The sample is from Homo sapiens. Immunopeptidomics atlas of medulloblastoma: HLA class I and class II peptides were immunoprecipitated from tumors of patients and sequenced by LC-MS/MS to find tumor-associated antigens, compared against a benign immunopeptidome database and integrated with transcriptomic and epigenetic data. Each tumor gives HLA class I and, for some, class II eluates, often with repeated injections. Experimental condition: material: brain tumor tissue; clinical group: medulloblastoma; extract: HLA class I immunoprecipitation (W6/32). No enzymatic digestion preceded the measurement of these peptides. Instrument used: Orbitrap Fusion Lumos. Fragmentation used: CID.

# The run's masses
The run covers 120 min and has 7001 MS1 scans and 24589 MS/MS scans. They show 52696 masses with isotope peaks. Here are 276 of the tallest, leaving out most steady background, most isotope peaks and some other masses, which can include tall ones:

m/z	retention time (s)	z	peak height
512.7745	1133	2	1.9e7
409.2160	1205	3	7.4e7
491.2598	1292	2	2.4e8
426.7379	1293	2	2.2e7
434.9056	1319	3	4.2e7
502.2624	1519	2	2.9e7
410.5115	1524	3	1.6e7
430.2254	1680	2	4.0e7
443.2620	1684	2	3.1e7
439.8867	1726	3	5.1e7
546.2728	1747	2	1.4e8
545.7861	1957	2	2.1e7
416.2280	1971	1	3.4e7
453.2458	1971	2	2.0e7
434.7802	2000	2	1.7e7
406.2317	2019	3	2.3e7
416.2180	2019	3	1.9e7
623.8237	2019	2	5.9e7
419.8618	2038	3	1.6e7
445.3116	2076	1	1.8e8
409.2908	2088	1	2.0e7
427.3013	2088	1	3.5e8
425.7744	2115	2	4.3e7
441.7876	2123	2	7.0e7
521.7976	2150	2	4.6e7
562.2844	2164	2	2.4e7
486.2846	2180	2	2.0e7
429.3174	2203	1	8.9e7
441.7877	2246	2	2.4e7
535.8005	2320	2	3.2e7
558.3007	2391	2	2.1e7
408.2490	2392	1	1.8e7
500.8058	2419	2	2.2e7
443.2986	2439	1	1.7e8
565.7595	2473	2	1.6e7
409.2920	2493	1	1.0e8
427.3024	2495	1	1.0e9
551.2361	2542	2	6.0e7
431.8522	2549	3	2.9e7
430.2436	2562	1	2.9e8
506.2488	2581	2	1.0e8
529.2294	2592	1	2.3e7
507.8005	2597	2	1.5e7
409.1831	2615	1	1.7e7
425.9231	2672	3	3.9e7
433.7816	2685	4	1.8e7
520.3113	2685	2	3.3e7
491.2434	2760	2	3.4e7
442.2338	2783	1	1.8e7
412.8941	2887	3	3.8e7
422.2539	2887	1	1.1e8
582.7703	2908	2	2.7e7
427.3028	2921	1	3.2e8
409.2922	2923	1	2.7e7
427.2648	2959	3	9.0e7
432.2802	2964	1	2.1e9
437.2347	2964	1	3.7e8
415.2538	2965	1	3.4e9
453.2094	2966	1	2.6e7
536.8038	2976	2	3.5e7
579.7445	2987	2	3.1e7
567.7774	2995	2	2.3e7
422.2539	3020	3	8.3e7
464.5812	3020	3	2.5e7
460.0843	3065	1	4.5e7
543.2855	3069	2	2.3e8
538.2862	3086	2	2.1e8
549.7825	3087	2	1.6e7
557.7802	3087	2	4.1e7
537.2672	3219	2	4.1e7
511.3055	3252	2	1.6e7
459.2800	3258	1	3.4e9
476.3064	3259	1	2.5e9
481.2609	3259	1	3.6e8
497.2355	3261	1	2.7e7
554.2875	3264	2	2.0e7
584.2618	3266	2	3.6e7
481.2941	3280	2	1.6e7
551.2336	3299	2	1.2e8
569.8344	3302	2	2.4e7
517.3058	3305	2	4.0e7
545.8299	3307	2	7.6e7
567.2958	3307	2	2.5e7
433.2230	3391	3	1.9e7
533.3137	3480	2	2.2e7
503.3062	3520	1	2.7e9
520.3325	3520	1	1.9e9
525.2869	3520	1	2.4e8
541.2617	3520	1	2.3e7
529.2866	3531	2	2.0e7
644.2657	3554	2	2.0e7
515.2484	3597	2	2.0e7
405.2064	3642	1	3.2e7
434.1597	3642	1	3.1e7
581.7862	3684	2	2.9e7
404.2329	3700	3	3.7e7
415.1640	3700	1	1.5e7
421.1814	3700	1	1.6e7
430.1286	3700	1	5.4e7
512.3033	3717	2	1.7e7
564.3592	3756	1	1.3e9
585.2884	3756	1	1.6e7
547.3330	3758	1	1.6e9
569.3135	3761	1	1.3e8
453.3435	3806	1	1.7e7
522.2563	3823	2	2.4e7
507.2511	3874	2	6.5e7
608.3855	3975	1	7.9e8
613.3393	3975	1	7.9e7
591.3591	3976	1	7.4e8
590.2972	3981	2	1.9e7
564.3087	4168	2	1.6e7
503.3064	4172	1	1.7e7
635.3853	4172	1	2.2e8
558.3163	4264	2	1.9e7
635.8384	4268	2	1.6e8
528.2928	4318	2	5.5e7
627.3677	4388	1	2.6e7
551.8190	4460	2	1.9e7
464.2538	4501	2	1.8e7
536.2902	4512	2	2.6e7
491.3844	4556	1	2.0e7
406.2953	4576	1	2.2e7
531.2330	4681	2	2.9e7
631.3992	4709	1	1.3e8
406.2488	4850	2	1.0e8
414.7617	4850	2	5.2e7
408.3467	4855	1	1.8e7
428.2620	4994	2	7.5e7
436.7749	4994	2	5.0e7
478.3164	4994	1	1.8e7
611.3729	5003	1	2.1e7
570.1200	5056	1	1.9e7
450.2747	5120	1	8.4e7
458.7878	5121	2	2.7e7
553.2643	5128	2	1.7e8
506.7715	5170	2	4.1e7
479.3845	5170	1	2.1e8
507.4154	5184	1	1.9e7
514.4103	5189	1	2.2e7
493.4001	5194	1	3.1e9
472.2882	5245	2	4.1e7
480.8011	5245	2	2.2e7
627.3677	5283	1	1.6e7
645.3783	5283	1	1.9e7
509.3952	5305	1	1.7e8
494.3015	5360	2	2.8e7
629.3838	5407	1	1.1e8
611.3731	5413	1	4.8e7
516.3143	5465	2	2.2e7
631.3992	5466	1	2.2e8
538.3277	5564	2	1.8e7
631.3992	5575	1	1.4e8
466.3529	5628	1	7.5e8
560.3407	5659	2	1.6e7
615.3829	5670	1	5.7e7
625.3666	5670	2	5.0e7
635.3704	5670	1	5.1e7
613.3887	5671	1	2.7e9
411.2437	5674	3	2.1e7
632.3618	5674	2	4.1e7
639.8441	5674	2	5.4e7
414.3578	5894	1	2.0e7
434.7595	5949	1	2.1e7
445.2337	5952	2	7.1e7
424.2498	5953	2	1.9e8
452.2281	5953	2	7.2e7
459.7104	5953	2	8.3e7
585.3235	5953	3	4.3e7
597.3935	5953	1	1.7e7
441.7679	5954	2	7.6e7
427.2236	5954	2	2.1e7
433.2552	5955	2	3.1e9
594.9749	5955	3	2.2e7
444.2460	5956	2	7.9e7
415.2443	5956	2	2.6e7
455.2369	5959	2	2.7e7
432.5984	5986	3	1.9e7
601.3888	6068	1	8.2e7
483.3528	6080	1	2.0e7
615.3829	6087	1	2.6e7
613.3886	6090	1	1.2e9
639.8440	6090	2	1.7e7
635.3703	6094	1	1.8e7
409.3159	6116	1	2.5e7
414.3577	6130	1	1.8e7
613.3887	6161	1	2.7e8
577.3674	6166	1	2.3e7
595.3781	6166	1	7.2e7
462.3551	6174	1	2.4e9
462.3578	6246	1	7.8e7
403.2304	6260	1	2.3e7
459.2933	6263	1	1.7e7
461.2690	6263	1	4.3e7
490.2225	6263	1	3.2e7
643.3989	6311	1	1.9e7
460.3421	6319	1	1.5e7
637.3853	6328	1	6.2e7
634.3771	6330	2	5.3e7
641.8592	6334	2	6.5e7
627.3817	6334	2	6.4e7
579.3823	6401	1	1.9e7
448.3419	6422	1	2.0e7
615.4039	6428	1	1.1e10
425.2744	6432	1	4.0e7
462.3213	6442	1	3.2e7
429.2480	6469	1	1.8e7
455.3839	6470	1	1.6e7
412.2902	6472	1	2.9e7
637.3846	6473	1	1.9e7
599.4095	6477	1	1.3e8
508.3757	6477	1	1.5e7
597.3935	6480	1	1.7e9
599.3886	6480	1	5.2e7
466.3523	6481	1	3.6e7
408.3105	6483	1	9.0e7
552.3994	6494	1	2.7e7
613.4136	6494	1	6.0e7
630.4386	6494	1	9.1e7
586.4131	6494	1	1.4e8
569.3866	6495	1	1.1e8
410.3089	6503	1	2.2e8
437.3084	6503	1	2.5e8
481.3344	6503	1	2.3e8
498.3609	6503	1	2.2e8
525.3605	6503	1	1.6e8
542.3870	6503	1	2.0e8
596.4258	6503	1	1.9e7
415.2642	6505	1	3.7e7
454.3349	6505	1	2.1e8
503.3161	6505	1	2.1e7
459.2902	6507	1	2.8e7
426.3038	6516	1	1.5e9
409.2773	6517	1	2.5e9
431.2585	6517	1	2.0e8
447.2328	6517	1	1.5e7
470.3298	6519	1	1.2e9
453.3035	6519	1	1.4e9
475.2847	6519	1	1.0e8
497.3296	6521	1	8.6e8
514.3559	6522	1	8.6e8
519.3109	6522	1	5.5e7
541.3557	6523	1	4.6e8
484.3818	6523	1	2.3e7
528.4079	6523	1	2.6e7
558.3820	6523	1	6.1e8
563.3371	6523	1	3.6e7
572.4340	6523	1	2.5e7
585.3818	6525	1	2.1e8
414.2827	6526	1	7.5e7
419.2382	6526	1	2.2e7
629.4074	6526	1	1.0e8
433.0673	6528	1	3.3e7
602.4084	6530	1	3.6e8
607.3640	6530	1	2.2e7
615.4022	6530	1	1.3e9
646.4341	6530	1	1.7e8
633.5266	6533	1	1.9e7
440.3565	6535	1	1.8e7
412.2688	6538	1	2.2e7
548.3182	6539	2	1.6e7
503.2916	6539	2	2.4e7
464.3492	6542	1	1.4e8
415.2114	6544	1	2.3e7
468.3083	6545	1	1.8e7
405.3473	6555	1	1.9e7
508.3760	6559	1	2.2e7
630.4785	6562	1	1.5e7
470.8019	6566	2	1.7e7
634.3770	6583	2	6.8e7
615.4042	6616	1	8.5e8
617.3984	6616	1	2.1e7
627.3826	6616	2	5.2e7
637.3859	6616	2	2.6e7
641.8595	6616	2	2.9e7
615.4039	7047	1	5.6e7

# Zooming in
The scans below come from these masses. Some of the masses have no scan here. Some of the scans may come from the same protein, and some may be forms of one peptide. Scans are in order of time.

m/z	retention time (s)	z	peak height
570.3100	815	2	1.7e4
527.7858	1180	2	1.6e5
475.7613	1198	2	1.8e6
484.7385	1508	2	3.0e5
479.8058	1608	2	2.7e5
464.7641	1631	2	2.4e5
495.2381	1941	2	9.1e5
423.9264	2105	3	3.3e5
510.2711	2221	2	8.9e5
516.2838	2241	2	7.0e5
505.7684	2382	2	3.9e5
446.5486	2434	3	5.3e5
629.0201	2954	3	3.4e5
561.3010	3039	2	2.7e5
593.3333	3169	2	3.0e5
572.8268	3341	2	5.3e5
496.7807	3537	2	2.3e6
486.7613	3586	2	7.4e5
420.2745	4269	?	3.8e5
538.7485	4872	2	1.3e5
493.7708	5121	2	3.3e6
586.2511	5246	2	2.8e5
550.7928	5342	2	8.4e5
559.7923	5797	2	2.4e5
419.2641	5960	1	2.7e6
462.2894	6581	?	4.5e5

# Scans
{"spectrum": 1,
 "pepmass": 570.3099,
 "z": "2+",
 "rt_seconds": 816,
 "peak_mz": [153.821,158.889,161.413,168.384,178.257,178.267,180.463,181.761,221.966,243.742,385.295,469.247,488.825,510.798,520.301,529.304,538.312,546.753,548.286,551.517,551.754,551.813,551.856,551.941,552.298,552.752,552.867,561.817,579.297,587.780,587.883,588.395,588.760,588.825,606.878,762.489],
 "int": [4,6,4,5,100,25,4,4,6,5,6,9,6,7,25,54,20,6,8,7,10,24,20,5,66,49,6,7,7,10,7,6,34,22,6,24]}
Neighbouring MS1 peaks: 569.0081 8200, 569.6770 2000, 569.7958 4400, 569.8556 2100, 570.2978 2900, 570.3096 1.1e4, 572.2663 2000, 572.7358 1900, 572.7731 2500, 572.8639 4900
Proposed sequence: no reliable match

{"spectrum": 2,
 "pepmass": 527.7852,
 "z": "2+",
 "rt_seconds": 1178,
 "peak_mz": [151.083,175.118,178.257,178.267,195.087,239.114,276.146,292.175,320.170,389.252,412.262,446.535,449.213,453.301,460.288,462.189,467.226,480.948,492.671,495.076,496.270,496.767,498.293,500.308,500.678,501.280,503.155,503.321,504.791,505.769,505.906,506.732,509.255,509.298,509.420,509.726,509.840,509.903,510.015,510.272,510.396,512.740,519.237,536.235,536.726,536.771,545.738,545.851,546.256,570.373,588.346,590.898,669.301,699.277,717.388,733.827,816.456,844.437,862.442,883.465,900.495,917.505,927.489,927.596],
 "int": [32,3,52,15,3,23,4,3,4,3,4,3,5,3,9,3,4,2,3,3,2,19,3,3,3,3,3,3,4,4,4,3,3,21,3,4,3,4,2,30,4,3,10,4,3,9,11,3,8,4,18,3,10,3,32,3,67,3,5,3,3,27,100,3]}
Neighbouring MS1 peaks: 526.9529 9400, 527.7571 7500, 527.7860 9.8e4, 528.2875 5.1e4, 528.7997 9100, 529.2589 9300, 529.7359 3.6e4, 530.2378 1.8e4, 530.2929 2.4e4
Proposed sequence: HTVEQATLR
Est. probability: 0.99
Not ruled out: nothing close
Protein: Adhesion G protein-coupled receptor L4 (ADGRL4, Q9HBW9)
Fragment annotation:
- y1+, 175.118
- b2+, 239.114
- b3-H2O+, 320.170
- y3+, 389.252
- b4-H2O+, 449.213
- y4+, 460.288
- b4+, 467.226
- y5+, 588.346
- y6+, 717.388
- y7+, 816.456
- b8-H2O+, 862.442
- y8+, 917.505

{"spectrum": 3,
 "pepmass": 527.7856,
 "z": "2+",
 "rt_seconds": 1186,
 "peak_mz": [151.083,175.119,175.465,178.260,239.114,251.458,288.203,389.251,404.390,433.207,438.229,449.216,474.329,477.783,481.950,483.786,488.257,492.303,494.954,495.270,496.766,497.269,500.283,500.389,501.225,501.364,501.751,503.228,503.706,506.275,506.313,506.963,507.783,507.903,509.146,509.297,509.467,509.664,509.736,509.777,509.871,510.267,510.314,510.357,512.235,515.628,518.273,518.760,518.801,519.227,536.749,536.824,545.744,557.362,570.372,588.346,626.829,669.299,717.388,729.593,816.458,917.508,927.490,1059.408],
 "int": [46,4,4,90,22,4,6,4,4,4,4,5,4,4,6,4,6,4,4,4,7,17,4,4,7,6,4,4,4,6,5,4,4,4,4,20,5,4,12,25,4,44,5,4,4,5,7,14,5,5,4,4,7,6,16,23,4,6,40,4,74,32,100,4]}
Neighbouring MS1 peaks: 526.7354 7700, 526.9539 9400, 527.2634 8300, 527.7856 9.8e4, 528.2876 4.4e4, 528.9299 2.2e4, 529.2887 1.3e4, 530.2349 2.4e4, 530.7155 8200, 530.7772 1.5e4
The same precursor as scan 2 and at about the same time. The peaks in common include that scan's b2+, y1+, y3+, y5+, y6+, y7+ and y8+.
Proposed sequence: HTVEQATLR
Est. probability: 0.99
Not ruled out: nothing close
Protein: Adhesion G protein-coupled receptor L4 (ADGRL4, Q9HBW9)
Fragment annotation:
- y1+, 175.119
- b2+, 239.114
- y2+, 288.203
- y3+, 389.251
- b4-H2O+, 449.216
- y5+, 588.346
- y6+, 717.388
- y7+, 816.458
- y8+, 917.508

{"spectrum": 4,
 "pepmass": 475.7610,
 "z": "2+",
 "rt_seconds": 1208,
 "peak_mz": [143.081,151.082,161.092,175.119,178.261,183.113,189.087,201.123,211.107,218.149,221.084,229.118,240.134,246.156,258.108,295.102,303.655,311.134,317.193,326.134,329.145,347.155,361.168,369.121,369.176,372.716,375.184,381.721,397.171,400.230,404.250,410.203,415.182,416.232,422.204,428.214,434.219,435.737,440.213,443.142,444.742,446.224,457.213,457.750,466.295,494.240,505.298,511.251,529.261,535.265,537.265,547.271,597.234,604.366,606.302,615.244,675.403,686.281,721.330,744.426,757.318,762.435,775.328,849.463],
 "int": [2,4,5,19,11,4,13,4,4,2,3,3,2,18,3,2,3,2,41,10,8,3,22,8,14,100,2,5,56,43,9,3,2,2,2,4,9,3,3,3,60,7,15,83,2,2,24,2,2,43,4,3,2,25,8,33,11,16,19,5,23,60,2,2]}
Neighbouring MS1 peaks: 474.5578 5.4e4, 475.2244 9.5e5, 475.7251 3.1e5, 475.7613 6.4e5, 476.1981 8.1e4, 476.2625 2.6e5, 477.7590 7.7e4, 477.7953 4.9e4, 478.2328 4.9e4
Proposed sequence: TSSAVTSVAK
Est. probability: 0.99
Not ruled out: nothing close
Protein: Interferon alpha-inducible protein 27, mitochondrial (IFI27, P40305)
Fragment annotation:
- a2+, 161.092
- b2+, 189.087
- y2-NH3+, 201.123
- y2+, 218.149
- b3-H2O+, 258.108
- b4-H2O+, 329.145
- b4+, 347.155
- y8-H2O++, 372.716
- y8++, 381.721
- y4+, 404.250
- y9-H2O++, 416.232
- b5-H2O+, 428.214
- b5+, 446.224
- y5+, 505.298
- b6-H2O+, 529.261
- b6+, 547.271
- y6+, 604.366
- y7+, 675.403
- y8-H2O+, 744.426
- y8+, 762.435
- y9+, 849.463
Apparently also in the isolation window: EVDAAM(ox)AAR [z=2] - y1+ 175.119, b2+ 229.118, y2+ 246.156, y3+ 317.193, b4+ 415.182, y5+ 535.265, y6+ 606.302, y7+ 721.330, b8+ 775.328

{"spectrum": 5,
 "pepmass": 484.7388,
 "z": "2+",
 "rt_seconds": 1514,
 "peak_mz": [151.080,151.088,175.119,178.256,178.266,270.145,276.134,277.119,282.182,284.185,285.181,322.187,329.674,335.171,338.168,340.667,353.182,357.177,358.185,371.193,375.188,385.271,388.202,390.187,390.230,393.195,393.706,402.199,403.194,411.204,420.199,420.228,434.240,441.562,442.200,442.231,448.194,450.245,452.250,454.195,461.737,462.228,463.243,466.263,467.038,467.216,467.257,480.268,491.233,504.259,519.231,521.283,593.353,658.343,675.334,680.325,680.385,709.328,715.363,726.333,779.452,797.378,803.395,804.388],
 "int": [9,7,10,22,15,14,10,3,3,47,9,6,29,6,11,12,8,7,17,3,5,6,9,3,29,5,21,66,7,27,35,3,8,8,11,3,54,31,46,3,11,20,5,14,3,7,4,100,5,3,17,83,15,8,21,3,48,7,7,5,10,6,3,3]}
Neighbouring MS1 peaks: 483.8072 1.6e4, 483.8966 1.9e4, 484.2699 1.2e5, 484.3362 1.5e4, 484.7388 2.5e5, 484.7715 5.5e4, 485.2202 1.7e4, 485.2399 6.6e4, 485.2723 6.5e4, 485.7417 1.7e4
Proposed sequence: (pyro)-QAAGHARQF
Est. probability: 0.99
Not ruled out: nothing close
Protein: Signal-induced proliferation-associated protein 1 (SIPA1, Q96FS4)
Fragment annotation:
- y2-H2O+, 276.134
- y2-NH3+, 277.119
- y5++, 329.674
- b7++, 338.168
- y6++, 358.185
- b8-H2O++, 393.195
- y7++, 393.706
- b8++, 402.199
- a5+, 420.199
- b5+, 448.194
- y3+, 450.245
- a6+, 491.233
- y4-NH3+, 504.259
- b6+, 519.231
- y4+, 521.283
- y5+, 658.343
- b7+, 675.334
- y6+, 715.363
- b8+, 803.395
Apparently also in the isolation window: STVSLPAHR [z=2] - y1+ 175.119, b4+ 375.188, y4+ 480.268, y5+ 593.353, y6+ 680.385, y7+ 779.452

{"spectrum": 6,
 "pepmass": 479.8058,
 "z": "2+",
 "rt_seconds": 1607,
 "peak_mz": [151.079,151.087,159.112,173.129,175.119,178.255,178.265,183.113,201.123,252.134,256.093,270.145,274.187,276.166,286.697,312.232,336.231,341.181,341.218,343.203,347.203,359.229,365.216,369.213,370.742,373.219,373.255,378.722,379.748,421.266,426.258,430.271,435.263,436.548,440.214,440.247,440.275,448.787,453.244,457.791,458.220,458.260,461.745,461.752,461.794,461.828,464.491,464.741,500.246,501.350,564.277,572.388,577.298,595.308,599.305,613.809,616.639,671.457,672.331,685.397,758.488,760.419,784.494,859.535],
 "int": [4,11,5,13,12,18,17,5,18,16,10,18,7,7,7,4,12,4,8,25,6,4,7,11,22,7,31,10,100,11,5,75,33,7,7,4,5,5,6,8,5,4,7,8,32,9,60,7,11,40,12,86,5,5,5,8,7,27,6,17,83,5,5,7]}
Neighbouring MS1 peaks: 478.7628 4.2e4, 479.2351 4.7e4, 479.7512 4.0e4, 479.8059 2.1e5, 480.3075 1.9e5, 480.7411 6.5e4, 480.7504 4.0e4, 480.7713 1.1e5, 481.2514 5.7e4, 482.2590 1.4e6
Proposed sequence: VTSVAKVVR
Est. probability: 0.99
Not ruled out: nothing close
Protein: Interferon alpha-inducible protein 27, mitochondrial (IFI27, P40305)
Fragment annotation:
- a2+, 173.129
- y1+, 175.119
- b2-H2O+, 183.113
- b2+, 201.123
- b3-H2O+, 270.145
- y2+, 274.187
- y5++, 286.697
- y6++, 336.231
- b4-H2O+, 369.213
- y7-H2O++, 370.742
- y3+, 373.255
- y7++, 379.748
- y8-H2O++, 421.266
- y8++, 430.271
- b5-H2O+, 440.247
- b5+, 458.260
- y4+, 501.350
- y5+, 572.388
- y6+, 671.457
- y7+, 758.488
- b8+, 784.494
- y8+, 859.535

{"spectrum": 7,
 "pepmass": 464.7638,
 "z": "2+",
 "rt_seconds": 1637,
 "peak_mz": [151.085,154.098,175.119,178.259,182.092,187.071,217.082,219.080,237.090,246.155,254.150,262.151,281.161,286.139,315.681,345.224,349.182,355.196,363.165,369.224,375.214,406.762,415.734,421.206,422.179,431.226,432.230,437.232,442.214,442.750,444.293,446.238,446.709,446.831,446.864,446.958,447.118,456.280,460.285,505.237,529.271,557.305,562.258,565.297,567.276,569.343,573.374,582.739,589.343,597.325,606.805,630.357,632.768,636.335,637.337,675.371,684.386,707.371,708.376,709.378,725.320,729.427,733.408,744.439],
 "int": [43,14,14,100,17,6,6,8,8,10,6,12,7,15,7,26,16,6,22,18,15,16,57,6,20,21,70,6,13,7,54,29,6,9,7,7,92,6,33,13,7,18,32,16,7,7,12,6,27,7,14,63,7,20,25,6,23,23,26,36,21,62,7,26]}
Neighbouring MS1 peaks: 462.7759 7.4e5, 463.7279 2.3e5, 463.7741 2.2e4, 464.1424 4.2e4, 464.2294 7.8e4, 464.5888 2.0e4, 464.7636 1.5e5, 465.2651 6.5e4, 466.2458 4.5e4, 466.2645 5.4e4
Proposed sequence: QAVGEVVAR
Est. probability: 0.99
Not ruled out: nothing close
Protein: Signal-induced proliferation-associated protein 1 (SIPA1, Q96FS4)
Fragment annotation:
- y1+, 175.119
- b2-H2O+, 182.092
- y2+, 246.155
- b3-H2O+, 281.161
- y6++, 315.681
- y3+, 345.224
- y4+, 444.293
- b6-NH3+, 567.276
- y6+, 630.357
- y7+, 729.427

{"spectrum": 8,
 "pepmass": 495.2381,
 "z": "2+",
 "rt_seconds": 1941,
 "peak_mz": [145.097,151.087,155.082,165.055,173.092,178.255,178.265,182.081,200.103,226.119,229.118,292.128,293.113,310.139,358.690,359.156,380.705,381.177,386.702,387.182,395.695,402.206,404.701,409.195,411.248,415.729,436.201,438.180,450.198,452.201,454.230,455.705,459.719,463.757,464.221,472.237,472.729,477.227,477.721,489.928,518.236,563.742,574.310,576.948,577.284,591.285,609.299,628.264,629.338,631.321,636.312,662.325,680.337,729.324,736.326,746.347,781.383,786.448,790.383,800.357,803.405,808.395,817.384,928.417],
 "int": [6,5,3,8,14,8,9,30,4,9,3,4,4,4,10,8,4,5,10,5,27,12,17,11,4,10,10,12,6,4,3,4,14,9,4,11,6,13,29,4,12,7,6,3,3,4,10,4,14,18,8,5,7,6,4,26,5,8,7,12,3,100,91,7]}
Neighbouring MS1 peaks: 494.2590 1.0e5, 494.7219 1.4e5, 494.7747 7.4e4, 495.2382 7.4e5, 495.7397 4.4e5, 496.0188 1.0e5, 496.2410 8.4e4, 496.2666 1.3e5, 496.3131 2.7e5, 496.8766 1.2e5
Proposed sequence: ATADLHAQY
Est. probability: 0.99
Not ruled out: nothing close
Protein: Neuroligin-4, X-linked (NLGN4X, Q8N0W4) (or a close relative)
Fragment annotation:
- a2+, 145.097
- b2-H2O+, 155.082
- b2+, 173.092
- y1+, 182.081
- int. AQ, 200.103
- b3-H2O+, 226.119
- int. DL, 229.118
- y2-H2O+, 292.128
- y2-NH3+, 293.113
- y2+, 310.139
- b4+, 359.156
- y3+, 381.177
- b8-H2O++, 395.695
- b8++, 404.701
- y7++, 409.195
- b5-H2O+, 454.230
- y8++, 459.719
- b5+, 472.237
- y4+, 518.236
- b6-H2O+, 591.285
- b6+, 609.299
- y5+, 631.321
- b7-H2O+, 662.325
- b7+, 680.337
- y6-NH3+, 729.324
- y6+, 746.347
- b8-H2O+, 790.383
- y7-NH3+, 800.357
- b8+, 808.395
- y7+, 817.384

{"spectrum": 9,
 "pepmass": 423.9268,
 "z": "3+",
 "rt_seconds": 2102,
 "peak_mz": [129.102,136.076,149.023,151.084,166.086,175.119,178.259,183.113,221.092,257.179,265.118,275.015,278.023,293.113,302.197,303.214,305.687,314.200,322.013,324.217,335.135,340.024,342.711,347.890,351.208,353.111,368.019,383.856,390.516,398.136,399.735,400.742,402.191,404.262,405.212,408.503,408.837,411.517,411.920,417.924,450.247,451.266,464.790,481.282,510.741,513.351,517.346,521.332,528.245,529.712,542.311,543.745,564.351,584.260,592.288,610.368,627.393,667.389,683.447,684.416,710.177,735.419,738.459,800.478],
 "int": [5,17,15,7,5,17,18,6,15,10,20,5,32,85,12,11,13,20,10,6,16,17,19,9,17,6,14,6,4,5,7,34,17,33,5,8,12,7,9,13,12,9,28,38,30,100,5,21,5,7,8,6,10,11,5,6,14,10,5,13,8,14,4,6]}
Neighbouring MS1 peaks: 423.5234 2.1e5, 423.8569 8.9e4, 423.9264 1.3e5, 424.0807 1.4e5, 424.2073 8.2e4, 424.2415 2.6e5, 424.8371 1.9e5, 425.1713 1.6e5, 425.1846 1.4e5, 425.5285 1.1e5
Proposed sequence: EVIKPWITKR
Est. probability: 0.99
Not ruled out: nothing close
Protein: Serine/arginine repetitive matrix protein 1 (SRRM1, Q8IYB3)
Fragment annotation:
- y1+, 175.119
- y2+, 303.214
- y8+++, 347.890
- y6++, 400.742
- y3+, 404.262
- parent-H2O+++, 417.924
- y7++, 464.790
- y4+, 517.346
- y8++, 521.332
- b6-H2O+, 735.419
- y6+, 800.478

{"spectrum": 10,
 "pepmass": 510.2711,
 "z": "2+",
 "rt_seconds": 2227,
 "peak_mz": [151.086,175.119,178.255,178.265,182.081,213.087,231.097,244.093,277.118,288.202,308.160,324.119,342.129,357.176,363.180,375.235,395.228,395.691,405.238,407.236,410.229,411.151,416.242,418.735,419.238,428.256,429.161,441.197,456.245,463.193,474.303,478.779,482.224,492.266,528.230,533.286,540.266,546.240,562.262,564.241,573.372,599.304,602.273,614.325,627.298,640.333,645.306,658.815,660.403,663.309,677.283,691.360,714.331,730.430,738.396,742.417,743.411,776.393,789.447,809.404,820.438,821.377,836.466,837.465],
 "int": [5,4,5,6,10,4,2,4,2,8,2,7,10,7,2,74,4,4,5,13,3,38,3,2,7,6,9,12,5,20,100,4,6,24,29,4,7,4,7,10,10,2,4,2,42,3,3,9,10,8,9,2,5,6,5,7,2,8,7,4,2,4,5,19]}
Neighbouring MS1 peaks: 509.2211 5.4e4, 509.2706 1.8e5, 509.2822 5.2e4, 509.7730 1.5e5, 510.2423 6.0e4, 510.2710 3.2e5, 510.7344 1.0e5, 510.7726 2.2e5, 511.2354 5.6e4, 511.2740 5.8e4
Proposed sequence: ETESVVSLR
Est. probability: 0.99
Not ruled out: nothing close
Protein: Segment polarity protein dishevelled homolog DVL-2 (DVL2, O14641)
Fragment annotation:
- y1+, 175.119
- b2-H2O+, 213.087
- b2+, 231.097
- y2+, 288.202
- b3-H2O+, 342.129
- y3+, 375.235
- y7++, 395.228
- b4-H2O+, 429.161
- y4+, 474.303
- b5-H2O+, 528.230
- b5+, 546.240
- y5+, 573.372
- b6-H2O+, 627.298
- b6+, 645.306
- y6+, 660.403
- b7-H2O+, 714.331
- y7+, 789.447
Apparently also in the isolation window: NELVSTHGY [z=2] - y1+ 182.081, b2+ 244.093, b3+ 357.176, b4+ 456.245, y5+ 564.241, y6+ 663.309, y7+ 776.393

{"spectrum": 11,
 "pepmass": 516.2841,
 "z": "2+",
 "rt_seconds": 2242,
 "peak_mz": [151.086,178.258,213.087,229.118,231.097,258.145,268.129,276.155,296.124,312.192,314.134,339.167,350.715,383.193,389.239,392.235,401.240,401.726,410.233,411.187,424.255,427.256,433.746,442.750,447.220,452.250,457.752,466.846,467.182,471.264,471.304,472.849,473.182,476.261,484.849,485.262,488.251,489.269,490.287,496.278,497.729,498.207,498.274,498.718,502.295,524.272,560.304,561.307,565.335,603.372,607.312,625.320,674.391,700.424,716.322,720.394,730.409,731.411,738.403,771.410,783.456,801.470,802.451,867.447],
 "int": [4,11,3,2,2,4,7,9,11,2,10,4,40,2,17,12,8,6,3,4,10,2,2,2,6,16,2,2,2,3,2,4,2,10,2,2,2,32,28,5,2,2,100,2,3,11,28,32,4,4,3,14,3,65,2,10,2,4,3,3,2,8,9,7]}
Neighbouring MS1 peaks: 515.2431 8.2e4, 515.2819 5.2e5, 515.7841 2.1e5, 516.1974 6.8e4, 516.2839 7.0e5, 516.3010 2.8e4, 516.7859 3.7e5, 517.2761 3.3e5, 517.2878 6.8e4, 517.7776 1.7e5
Proposed sequence: ETTPLTIEK
Est. probability: 0.99
Not ruled out: nothing close
Protein: G1/S-specific cyclin-D3 (CCND3, P30281)
Fragment annotation:
- b2-H2O+, 213.087
- b2+, 231.097
- y2-H2O+, 258.145
- y2+, 276.155
- int. TPL, 312.192
- b3-H2O+, 314.134
- y6++, 350.715
- y3+, 389.239
- y7-H2O++, 392.235
- y7++, 401.240
- b4-H2O+, 411.187
- y4+, 490.287
- b5-H2O+, 524.272
- y5+, 603.372
- b6-H2O+, 625.320
- y6+, 700.424
- b7-H2O+, 738.403
- y7-H2O+, 783.456
- y7+, 801.470
- b8-H2O+, 867.447

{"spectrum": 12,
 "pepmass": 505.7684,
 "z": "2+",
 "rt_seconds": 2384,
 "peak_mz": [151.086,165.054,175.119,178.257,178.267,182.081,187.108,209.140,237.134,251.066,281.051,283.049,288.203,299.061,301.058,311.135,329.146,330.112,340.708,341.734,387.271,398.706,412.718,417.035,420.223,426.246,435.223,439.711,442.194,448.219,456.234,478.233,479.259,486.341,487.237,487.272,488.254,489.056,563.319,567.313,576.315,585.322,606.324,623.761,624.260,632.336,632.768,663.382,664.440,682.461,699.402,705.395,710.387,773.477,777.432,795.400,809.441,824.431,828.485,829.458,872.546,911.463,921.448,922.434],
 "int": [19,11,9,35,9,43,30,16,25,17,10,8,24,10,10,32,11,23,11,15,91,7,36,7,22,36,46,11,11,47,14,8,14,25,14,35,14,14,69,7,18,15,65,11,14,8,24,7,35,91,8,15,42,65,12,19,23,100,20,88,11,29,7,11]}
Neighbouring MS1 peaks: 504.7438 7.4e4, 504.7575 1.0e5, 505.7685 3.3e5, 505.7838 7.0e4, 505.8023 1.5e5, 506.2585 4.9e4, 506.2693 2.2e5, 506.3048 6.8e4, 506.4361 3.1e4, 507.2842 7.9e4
Proposed sequence: VSNFKPGVY
Est. probability: 0.99
Not ruled out: nothing close
Protein: Transcription elongation factor SPT4 (SUPT4H1, P63272)
Fragment annotation:
- y1+, 182.081
- b2+, 187.108
- y7++, 412.718
- a4+, 420.223
- y4+, 435.223
- b4+, 448.219
- y8++, 456.234
- y5+, 563.319
- b5+, 576.315
- y6+, 710.387
- y7+, 824.431
- b8+, 829.458
- y8+, 911.463

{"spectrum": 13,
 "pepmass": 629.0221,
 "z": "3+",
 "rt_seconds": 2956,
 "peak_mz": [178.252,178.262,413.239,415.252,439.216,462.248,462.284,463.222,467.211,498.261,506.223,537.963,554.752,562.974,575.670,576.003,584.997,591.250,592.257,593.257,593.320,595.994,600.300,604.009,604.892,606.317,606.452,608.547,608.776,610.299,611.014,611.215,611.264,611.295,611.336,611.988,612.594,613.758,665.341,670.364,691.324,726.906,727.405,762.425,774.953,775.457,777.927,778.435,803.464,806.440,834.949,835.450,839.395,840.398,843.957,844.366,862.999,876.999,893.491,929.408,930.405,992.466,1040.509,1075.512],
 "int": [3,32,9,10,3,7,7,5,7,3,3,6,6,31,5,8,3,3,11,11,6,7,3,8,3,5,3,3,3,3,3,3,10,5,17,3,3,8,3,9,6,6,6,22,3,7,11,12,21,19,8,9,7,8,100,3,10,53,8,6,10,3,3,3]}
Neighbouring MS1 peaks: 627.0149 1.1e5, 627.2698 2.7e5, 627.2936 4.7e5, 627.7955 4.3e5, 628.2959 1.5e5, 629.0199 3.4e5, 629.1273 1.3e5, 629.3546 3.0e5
Proposed sequence: VVYALKRQGRTLYGFGG
Est. probability: 0.99
Not ruled out: nothing close
Protein: Histone H4 (H4C1, P62805)
Fragment annotation:
- y15+++, 562.974
- y16+++, 595.994
- y11++, 606.317
- y12++, 670.364
- y13++, 726.906
- y13++ 13C, 727.405
- y14++, 762.425
- b13++, 774.953
- b14++, 803.464
- y15-H2O++, 834.949
- y15-NH3++, 835.450
- y15++, 843.957
- b15++, 876.999
- y16++, 893.491

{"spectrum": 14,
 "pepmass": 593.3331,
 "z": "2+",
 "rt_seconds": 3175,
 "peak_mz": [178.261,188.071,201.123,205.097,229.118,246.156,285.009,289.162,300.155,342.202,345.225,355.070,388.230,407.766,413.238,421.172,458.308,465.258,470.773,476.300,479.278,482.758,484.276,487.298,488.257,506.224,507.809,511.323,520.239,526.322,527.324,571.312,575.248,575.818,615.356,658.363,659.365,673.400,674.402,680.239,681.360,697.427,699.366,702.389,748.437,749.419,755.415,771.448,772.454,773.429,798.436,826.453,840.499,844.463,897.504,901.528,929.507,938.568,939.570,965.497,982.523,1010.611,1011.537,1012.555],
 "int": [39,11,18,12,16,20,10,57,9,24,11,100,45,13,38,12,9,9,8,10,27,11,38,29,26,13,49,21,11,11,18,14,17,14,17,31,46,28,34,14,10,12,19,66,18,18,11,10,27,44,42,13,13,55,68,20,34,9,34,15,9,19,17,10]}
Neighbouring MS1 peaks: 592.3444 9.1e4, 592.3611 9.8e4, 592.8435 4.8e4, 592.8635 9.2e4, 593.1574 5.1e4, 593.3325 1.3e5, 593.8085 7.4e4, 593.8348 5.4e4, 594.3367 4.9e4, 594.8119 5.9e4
Proposed sequence: DLLAASQVVNR
Est. probability: 0.99
Not ruled out: nothing close
Protein: Nuclear pore complex protein Nup93 (NUP93, Q8N1F7)
Fragment annotation:
- a2+, 201.123
- b2+, 229.118
- y2+, 289.162
- b3+, 342.202
- y3+, 388.230
- b4+, 413.238
- y9++, 479.278
- b5+, 484.276
- y4+, 487.298
- b6+, 571.312
- y5+, 615.356
- b7-H2O+, 681.360
- b7+, 699.366
- y6+, 702.389
- y7-H2O+, 755.415
- y7+, 773.429
- b8+, 798.436
- y8-H2O+, 826.453
- y8+, 844.463
- b9+, 897.504
- b10+, 1011.537

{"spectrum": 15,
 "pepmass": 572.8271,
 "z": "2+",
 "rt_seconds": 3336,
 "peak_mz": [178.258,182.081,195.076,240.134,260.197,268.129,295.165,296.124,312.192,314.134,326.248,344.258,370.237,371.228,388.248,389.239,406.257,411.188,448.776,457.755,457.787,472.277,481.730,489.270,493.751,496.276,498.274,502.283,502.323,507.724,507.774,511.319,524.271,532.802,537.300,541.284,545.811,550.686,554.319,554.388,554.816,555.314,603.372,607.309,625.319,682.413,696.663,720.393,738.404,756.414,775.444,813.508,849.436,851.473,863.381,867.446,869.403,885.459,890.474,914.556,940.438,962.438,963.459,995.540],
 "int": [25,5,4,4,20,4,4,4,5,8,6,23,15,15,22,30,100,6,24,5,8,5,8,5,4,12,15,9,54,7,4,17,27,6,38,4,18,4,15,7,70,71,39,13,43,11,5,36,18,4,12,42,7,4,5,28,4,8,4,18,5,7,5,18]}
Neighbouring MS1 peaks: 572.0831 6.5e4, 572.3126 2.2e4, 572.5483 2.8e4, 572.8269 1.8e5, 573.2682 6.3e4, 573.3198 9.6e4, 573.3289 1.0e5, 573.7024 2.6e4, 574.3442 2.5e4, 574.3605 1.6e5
Compared with scan 11, the neutral mass is about 113.09 Da heavier. Moved by the same mass: that scan's y2+ to 389.239 (y3+ here), y3+ to 502.323 (y4+ here), y4+ to 603.372 (y5+ here), y6+ to 813.508 (y7+ here), y7+ to 914.556 (y8+ here).
Proposed sequence: ETTPLTIEKL
Est. probability: 0.99
Not ruled out: nothing close
Protein: G1/S-specific cyclin-D3 (CCND3, P30281)
Fragment annotation:
- y2+, 260.197
- int. TPL, 312.192
- b3-H2O+, 314.134
- y3-H2O+, 371.228
- y3+, 389.239
- b4-H2O+, 411.188
- y8-H2O++, 448.776
- int. TIEK, 472.277
- b9-H2O++, 498.274
- y4+, 502.323
- b5-H2O+, 524.271
- int. PLTIE, 554.319
- y5+, 603.372
- b6-H2O+, 625.319
- int. PLTIEK, 682.413
- b7-H2O+, 738.404
- b7+, 756.414
- y7+, 813.508
- b8-H2O+, 867.446
- b8+, 885.459
- y8+, 914.556
- b9-H2O+, 995.540

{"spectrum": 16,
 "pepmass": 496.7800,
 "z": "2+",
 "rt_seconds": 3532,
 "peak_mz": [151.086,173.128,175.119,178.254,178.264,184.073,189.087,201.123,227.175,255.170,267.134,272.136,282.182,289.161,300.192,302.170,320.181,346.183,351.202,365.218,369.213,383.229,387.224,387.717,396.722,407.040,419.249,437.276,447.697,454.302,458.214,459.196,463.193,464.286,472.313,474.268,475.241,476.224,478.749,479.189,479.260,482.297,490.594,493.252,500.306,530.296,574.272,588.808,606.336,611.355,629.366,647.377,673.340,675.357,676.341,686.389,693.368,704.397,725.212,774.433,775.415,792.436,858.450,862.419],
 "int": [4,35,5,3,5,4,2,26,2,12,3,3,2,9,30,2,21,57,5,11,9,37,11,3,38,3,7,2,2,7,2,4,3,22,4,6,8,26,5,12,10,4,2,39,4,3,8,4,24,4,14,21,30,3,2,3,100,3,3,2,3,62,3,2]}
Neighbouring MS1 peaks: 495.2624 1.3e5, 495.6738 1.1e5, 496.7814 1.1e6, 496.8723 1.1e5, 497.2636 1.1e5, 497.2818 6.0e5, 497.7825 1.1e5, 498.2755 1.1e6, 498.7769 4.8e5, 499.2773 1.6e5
Proposed sequence: SLVSIFGNR
Est. probability: 0.99
Not ruled out: nothing close
Protein: Peroxiredoxin-5, mitochondrial (PRDX5, P30044)
Fragment annotation:
- a2+, 173.128
- y1+, 175.119
- b2+, 201.123
- y2-NH3+, 272.136
- b3-H2O+, 282.182
- y2+, 289.161
- b3+, 300.192
- y3+, 346.183
- b4-H2O+, 369.213
- b4+, 387.224
- y7-H2O++, 387.717
- y7++, 396.722
- a5+, 472.313
- y4-H2O+, 475.241
- y4-NH3+, 476.224
- b5-H2O+, 482.297
- y4+, 493.252
- b5+, 500.306
- y5+, 606.336
- b6-H2O+, 629.366
- b6+, 647.377
- y6-H2O+, 675.357
- y6-NH3+, 676.341
- b7-H2O+, 686.389
- y6+, 693.368
- b7+, 704.397
- y7-NH3+, 775.415
- y7+, 792.436

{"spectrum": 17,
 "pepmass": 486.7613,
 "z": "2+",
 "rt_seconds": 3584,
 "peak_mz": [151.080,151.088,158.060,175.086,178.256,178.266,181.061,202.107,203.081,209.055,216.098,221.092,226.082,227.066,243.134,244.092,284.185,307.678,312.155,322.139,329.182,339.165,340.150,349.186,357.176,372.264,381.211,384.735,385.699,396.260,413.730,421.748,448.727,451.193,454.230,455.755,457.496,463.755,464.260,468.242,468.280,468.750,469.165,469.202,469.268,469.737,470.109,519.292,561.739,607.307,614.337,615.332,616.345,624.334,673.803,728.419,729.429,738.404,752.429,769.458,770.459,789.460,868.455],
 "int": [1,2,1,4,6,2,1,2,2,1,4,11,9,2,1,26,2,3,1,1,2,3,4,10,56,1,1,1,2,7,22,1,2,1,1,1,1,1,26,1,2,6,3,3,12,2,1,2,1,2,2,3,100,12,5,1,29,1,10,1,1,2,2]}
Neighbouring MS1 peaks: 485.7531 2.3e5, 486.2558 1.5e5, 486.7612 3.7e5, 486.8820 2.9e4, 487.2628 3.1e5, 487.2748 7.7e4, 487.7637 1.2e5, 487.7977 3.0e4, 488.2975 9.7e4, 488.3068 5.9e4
Proposed sequence: unassigned

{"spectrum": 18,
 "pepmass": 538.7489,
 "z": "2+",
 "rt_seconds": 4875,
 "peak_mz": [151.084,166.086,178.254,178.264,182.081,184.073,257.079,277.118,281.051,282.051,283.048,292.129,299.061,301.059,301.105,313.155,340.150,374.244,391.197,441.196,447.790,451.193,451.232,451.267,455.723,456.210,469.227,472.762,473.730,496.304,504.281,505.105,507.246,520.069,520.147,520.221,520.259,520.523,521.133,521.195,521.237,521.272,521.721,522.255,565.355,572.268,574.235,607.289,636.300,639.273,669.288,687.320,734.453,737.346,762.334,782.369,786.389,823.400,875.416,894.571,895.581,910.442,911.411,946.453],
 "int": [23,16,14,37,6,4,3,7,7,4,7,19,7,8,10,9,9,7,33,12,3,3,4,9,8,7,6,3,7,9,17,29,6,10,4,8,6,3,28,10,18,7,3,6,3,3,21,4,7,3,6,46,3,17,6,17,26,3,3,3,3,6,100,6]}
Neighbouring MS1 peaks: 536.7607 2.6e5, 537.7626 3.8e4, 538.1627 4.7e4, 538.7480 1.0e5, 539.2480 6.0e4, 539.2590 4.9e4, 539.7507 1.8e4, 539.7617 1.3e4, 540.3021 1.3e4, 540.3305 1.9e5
Proposed sequence: (pyro)-QEVTNNLEF
Est. probability: 0.99
Not ruled out: nothing close
Protein: Caprin-1 (CAPRIN1, Q14444)
Fragment annotation:
- y1+, 166.086
- y2-H2O+, 277.118
- b3+, 340.150
- b4+, 441.196
- y4+, 522.255
- y5+, 636.300
- b6+, 669.288
- y6+, 737.346
- b7+, 782.369
- b8+, 911.411

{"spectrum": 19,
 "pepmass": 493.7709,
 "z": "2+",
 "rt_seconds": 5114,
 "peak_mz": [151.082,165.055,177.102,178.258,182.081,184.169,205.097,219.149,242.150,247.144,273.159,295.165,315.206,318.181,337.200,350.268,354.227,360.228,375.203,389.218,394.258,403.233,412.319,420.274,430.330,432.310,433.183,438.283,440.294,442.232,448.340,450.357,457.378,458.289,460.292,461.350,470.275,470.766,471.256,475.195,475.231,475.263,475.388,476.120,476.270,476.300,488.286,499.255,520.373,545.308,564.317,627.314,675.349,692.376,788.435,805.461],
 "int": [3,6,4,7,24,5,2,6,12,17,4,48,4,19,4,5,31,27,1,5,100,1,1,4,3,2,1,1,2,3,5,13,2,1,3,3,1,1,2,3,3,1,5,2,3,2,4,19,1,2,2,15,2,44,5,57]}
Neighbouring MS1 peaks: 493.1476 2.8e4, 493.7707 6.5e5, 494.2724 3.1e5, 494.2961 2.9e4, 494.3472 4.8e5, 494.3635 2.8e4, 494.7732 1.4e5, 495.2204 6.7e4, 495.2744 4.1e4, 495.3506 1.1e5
Proposed sequence: VFIQGFLY
Est. probability: 0.99
Not ruled out: nothing close
Protein: WASH complex subunit 4 (WASHC4, Q2M389)
Fragment annotation:
- int. GF-CO, 177.102
- y1+, 182.081
- int. GF, 205.097
- a2+, 219.149
- int. IQ, 242.150
- b2+, 247.144
- y2+, 295.165
- int. GFL, 318.181
- b3+, 360.228
- int. FIQ, 389.218
- y3+, 442.232
- a4+, 460.292
- b4-H2O+, 470.275
- b4-NH3+, 471.256
- b4+, 488.286
- y4+, 499.255
- b5+, 545.308
- y5+, 627.314
- b6-NH3+, 675.349
- b6+, 692.376
- b7-NH3+, 788.435
- b7+, 805.461

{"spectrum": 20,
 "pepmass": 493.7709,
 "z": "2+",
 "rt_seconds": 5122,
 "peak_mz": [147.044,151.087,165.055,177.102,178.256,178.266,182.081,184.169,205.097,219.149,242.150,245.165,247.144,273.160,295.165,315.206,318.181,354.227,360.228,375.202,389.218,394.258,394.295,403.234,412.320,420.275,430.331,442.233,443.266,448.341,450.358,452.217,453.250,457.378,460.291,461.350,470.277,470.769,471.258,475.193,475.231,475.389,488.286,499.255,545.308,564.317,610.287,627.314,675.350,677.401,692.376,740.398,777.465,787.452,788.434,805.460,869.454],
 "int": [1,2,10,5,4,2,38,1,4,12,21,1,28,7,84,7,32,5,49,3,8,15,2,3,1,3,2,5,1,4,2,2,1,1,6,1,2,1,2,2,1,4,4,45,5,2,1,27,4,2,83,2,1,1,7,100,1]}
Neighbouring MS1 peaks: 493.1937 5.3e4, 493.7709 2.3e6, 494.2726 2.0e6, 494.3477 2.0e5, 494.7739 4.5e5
The same precursor as scan 19 and at about the same time. The peaks in common include that scan's b5+, b6+, b7+, y1+, y2+, y3+, y4+ and y5+.
Proposed sequence: VFIQGFLY
Est. probability: 0.99
Not ruled out: nothing close
Protein: WASH complex subunit 4 (WASHC4, Q2M389)
Fragment annotation:
- int. GF-CO, 177.102
- y1+, 182.081
- int. GF, 205.097
- a2+, 219.149
- int. IQ, 242.150
- b2+, 247.144
- y2+, 295.165
- int. GFL, 318.181
- b3+, 360.228
- int. FIQ, 389.218
- y3+, 442.233
- a4+, 460.291
- b4-H2O+, 470.277
- b4-NH3+, 471.258
- b4+, 488.286
- y4+, 499.255
- b5+, 545.308
- y5-NH3+, 610.287
- y5+, 627.314
- b6-NH3+, 675.350
- b6+, 692.376
- y6+, 740.398
- a7+, 777.465
- b7-H2O+, 787.452
- b7-NH3+, 788.434
- b7+, 805.460

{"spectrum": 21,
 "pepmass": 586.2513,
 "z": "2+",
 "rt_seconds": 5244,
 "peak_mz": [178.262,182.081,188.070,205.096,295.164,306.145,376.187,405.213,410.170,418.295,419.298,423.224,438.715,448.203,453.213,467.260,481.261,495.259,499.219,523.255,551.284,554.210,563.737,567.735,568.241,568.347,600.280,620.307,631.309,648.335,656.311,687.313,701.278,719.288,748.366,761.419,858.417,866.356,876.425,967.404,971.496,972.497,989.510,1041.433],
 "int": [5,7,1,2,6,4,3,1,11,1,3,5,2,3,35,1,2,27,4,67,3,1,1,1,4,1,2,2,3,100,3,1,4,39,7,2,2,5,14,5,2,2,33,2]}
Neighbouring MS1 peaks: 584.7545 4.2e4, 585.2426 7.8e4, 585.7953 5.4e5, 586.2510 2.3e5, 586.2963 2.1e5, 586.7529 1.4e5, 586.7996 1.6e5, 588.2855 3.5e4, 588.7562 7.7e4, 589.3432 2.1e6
Proposed sequence: EEPESFFTW
Est. probability: 0.99
Not ruled out: nothing close
Protein: Protein SET (SET, Q01105) (or a close relative)
Fragment annotation:
- y1+, 205.096
- y2+, 306.145
- y3+, 453.213
- b5-H2O+, 554.210
- y4+, 600.280
- y5+, 687.313
- b6-H2O+, 701.278
- b6+, 719.288
- b7+, 866.356
- b8+, 967.404
Apparently also in the isolation window: FFDLPQQLY [z=2] - y1+ 182.081, y2+ 295.164, b3+ 410.170, y3+ 423.224, b4+ 523.255, y4+ 551.284, b5+ 620.307, y5+ 648.335, b6+ 748.366, y6+ 761.419, b7+ 876.425, b8+ 989.510

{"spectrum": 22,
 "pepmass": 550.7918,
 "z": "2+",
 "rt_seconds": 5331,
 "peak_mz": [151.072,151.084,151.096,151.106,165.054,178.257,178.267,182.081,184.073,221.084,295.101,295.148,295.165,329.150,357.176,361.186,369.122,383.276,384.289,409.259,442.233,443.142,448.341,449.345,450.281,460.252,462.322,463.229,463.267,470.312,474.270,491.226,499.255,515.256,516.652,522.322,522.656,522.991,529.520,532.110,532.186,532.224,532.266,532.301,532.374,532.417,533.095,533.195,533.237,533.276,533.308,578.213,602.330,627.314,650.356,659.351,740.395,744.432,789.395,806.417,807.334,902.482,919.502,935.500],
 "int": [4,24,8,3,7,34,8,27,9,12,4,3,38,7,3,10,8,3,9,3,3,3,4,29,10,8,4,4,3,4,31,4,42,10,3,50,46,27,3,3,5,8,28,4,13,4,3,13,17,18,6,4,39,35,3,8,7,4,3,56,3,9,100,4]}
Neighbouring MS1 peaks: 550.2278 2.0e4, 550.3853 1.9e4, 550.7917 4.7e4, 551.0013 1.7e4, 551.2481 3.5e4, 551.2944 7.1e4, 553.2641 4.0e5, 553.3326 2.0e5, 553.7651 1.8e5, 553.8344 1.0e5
Compared with scan 19, the neutral mass is about 114.04 Da heavier. Shared peaks include scan 19's y1+, y2+, y3+, y4+ and y5+. Moved by the same mass: scan 19's b2+ to 361.186 (b3+ here), b3+ to 474.270 (b4+ here), b4+ to 602.330 (b5+ here), b5+ to 659.351 (b6+ here), b6+ to 806.417 (b7+ here).
Proposed sequence: NVFIQGFLY
Est. probability: 0.99
Not ruled out: nothing close
Protein: WASH complex subunit 4 (WASHC4, Q2M389)
Fragment annotation:
- y1+, 182.081
- y2+, 295.165
- b3+, 361.186
- y3+, 442.233
- b4+, 474.270
- y4+, 499.255
- b5+, 602.330
- y5+, 627.314
- b6+, 659.351
- y6+, 740.395
- b7-NH3+, 789.395
- b7+, 806.417
- b8-NH3+, 902.482
- b8+, 919.502

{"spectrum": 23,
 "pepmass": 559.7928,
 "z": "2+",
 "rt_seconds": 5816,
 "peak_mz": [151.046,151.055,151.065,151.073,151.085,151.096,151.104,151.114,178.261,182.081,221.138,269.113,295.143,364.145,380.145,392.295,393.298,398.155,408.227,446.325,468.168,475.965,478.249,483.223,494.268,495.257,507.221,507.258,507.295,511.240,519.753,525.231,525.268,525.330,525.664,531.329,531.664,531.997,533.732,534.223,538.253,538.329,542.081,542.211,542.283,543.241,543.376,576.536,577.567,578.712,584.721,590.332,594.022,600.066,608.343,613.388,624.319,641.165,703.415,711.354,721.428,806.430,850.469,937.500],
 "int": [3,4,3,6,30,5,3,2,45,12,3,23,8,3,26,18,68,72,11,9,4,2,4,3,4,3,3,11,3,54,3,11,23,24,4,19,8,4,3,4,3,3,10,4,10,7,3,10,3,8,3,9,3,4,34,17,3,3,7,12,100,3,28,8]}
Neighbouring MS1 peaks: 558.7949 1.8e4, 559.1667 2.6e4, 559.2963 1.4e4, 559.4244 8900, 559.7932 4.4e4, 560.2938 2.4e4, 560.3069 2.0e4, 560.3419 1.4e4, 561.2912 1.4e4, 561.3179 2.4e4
Proposed sequence: FFISLLESY
Est. probability: 0.99
Not ruled out: nothing close
Protein: THO complex subunit 2 (THOC2, Q8NI27)
Fragment annotation:
- y1+, 182.081
- y2+, 269.113
- b2+, 295.143
- y3-H2O+, 380.145
- y3+, 398.155
- b3+, 408.227
- b4+, 495.257
- y4+, 511.240
- b5-H2O+, 590.332
- b5+, 608.343
- y5+, 624.319
- b6-H2O+, 703.415
- y6+, 711.354
- b6+, 721.428
- y7-H2O+, 806.430
- b7+, 850.469
- b8+, 937.500

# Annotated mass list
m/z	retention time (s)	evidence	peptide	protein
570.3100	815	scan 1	unknown	-
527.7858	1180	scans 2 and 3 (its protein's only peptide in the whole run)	HTVEQATLR	ADGRL4 (rests on one peptide)
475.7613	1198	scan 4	TSSAVTSVAK	IFI27
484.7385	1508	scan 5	(pyro)-QAAGHARQF	SIPA1
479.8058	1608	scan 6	VTSVAKVVR	IFI27
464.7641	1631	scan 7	QAVGEVVAR	SIPA1
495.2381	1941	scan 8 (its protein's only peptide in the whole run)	ATADLHAQY	NLGN4X (or a close relative) (rests on one peptide)
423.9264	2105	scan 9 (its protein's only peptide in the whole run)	EVIKPWITKR	SRRM1 (rests on one peptide)
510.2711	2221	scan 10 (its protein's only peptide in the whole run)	ETESVVSLR	DVL2 (rests on one peptide)
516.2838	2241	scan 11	ETTPLTIEK	CCND3
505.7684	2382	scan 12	VSNFKPGVY	SUPT4H1
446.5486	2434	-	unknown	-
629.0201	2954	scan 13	VVYALKRQGRTLYGFGG	H4C1
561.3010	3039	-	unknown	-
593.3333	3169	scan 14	DLLAASQVVNR	NUP93
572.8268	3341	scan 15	ETTPLTIEKL	CCND3
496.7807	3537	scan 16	SLVSIFGNR	PRDX5
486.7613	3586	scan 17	unknown	-
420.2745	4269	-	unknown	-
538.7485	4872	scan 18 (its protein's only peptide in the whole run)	(pyro)-QEVTNNLEF	CAPRIN1 (rests on one peptide)
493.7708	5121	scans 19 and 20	VFIQGFLY	WASHC4
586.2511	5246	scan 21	EEPESFFTW	SET (or a close relative)
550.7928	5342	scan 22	NVFIQGFLY	WASHC4
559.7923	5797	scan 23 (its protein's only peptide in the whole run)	FFISLLESY	THOC2 (rests on one peptide)
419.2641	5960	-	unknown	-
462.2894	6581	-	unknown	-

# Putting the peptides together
- Scans 4 and 6: 2 peptides of Interferon alpha-inducible protein 27, mitochondrial (IFI27, P40305). These scans cover residues 7-19 of its 122 residues.
- Scans 5 and 7: 2 peptides of Signal-induced proliferation-associated protein 1 (SIPA1, Q96FS4). These scans cover residues 516-524 and 667-675 of its 1042 residues.
- Scans 11 and 15: 2 peptides of G1/S-specific cyclin-D3 (CCND3, P30281). These scans cover residues 115-124 of its 292 residues.
- Scans 19, 20 and 22: 2 peptides of WASH complex subunit 4 (WASHC4, Q2M389). These scans cover residues 438-446 of its 1173 residues.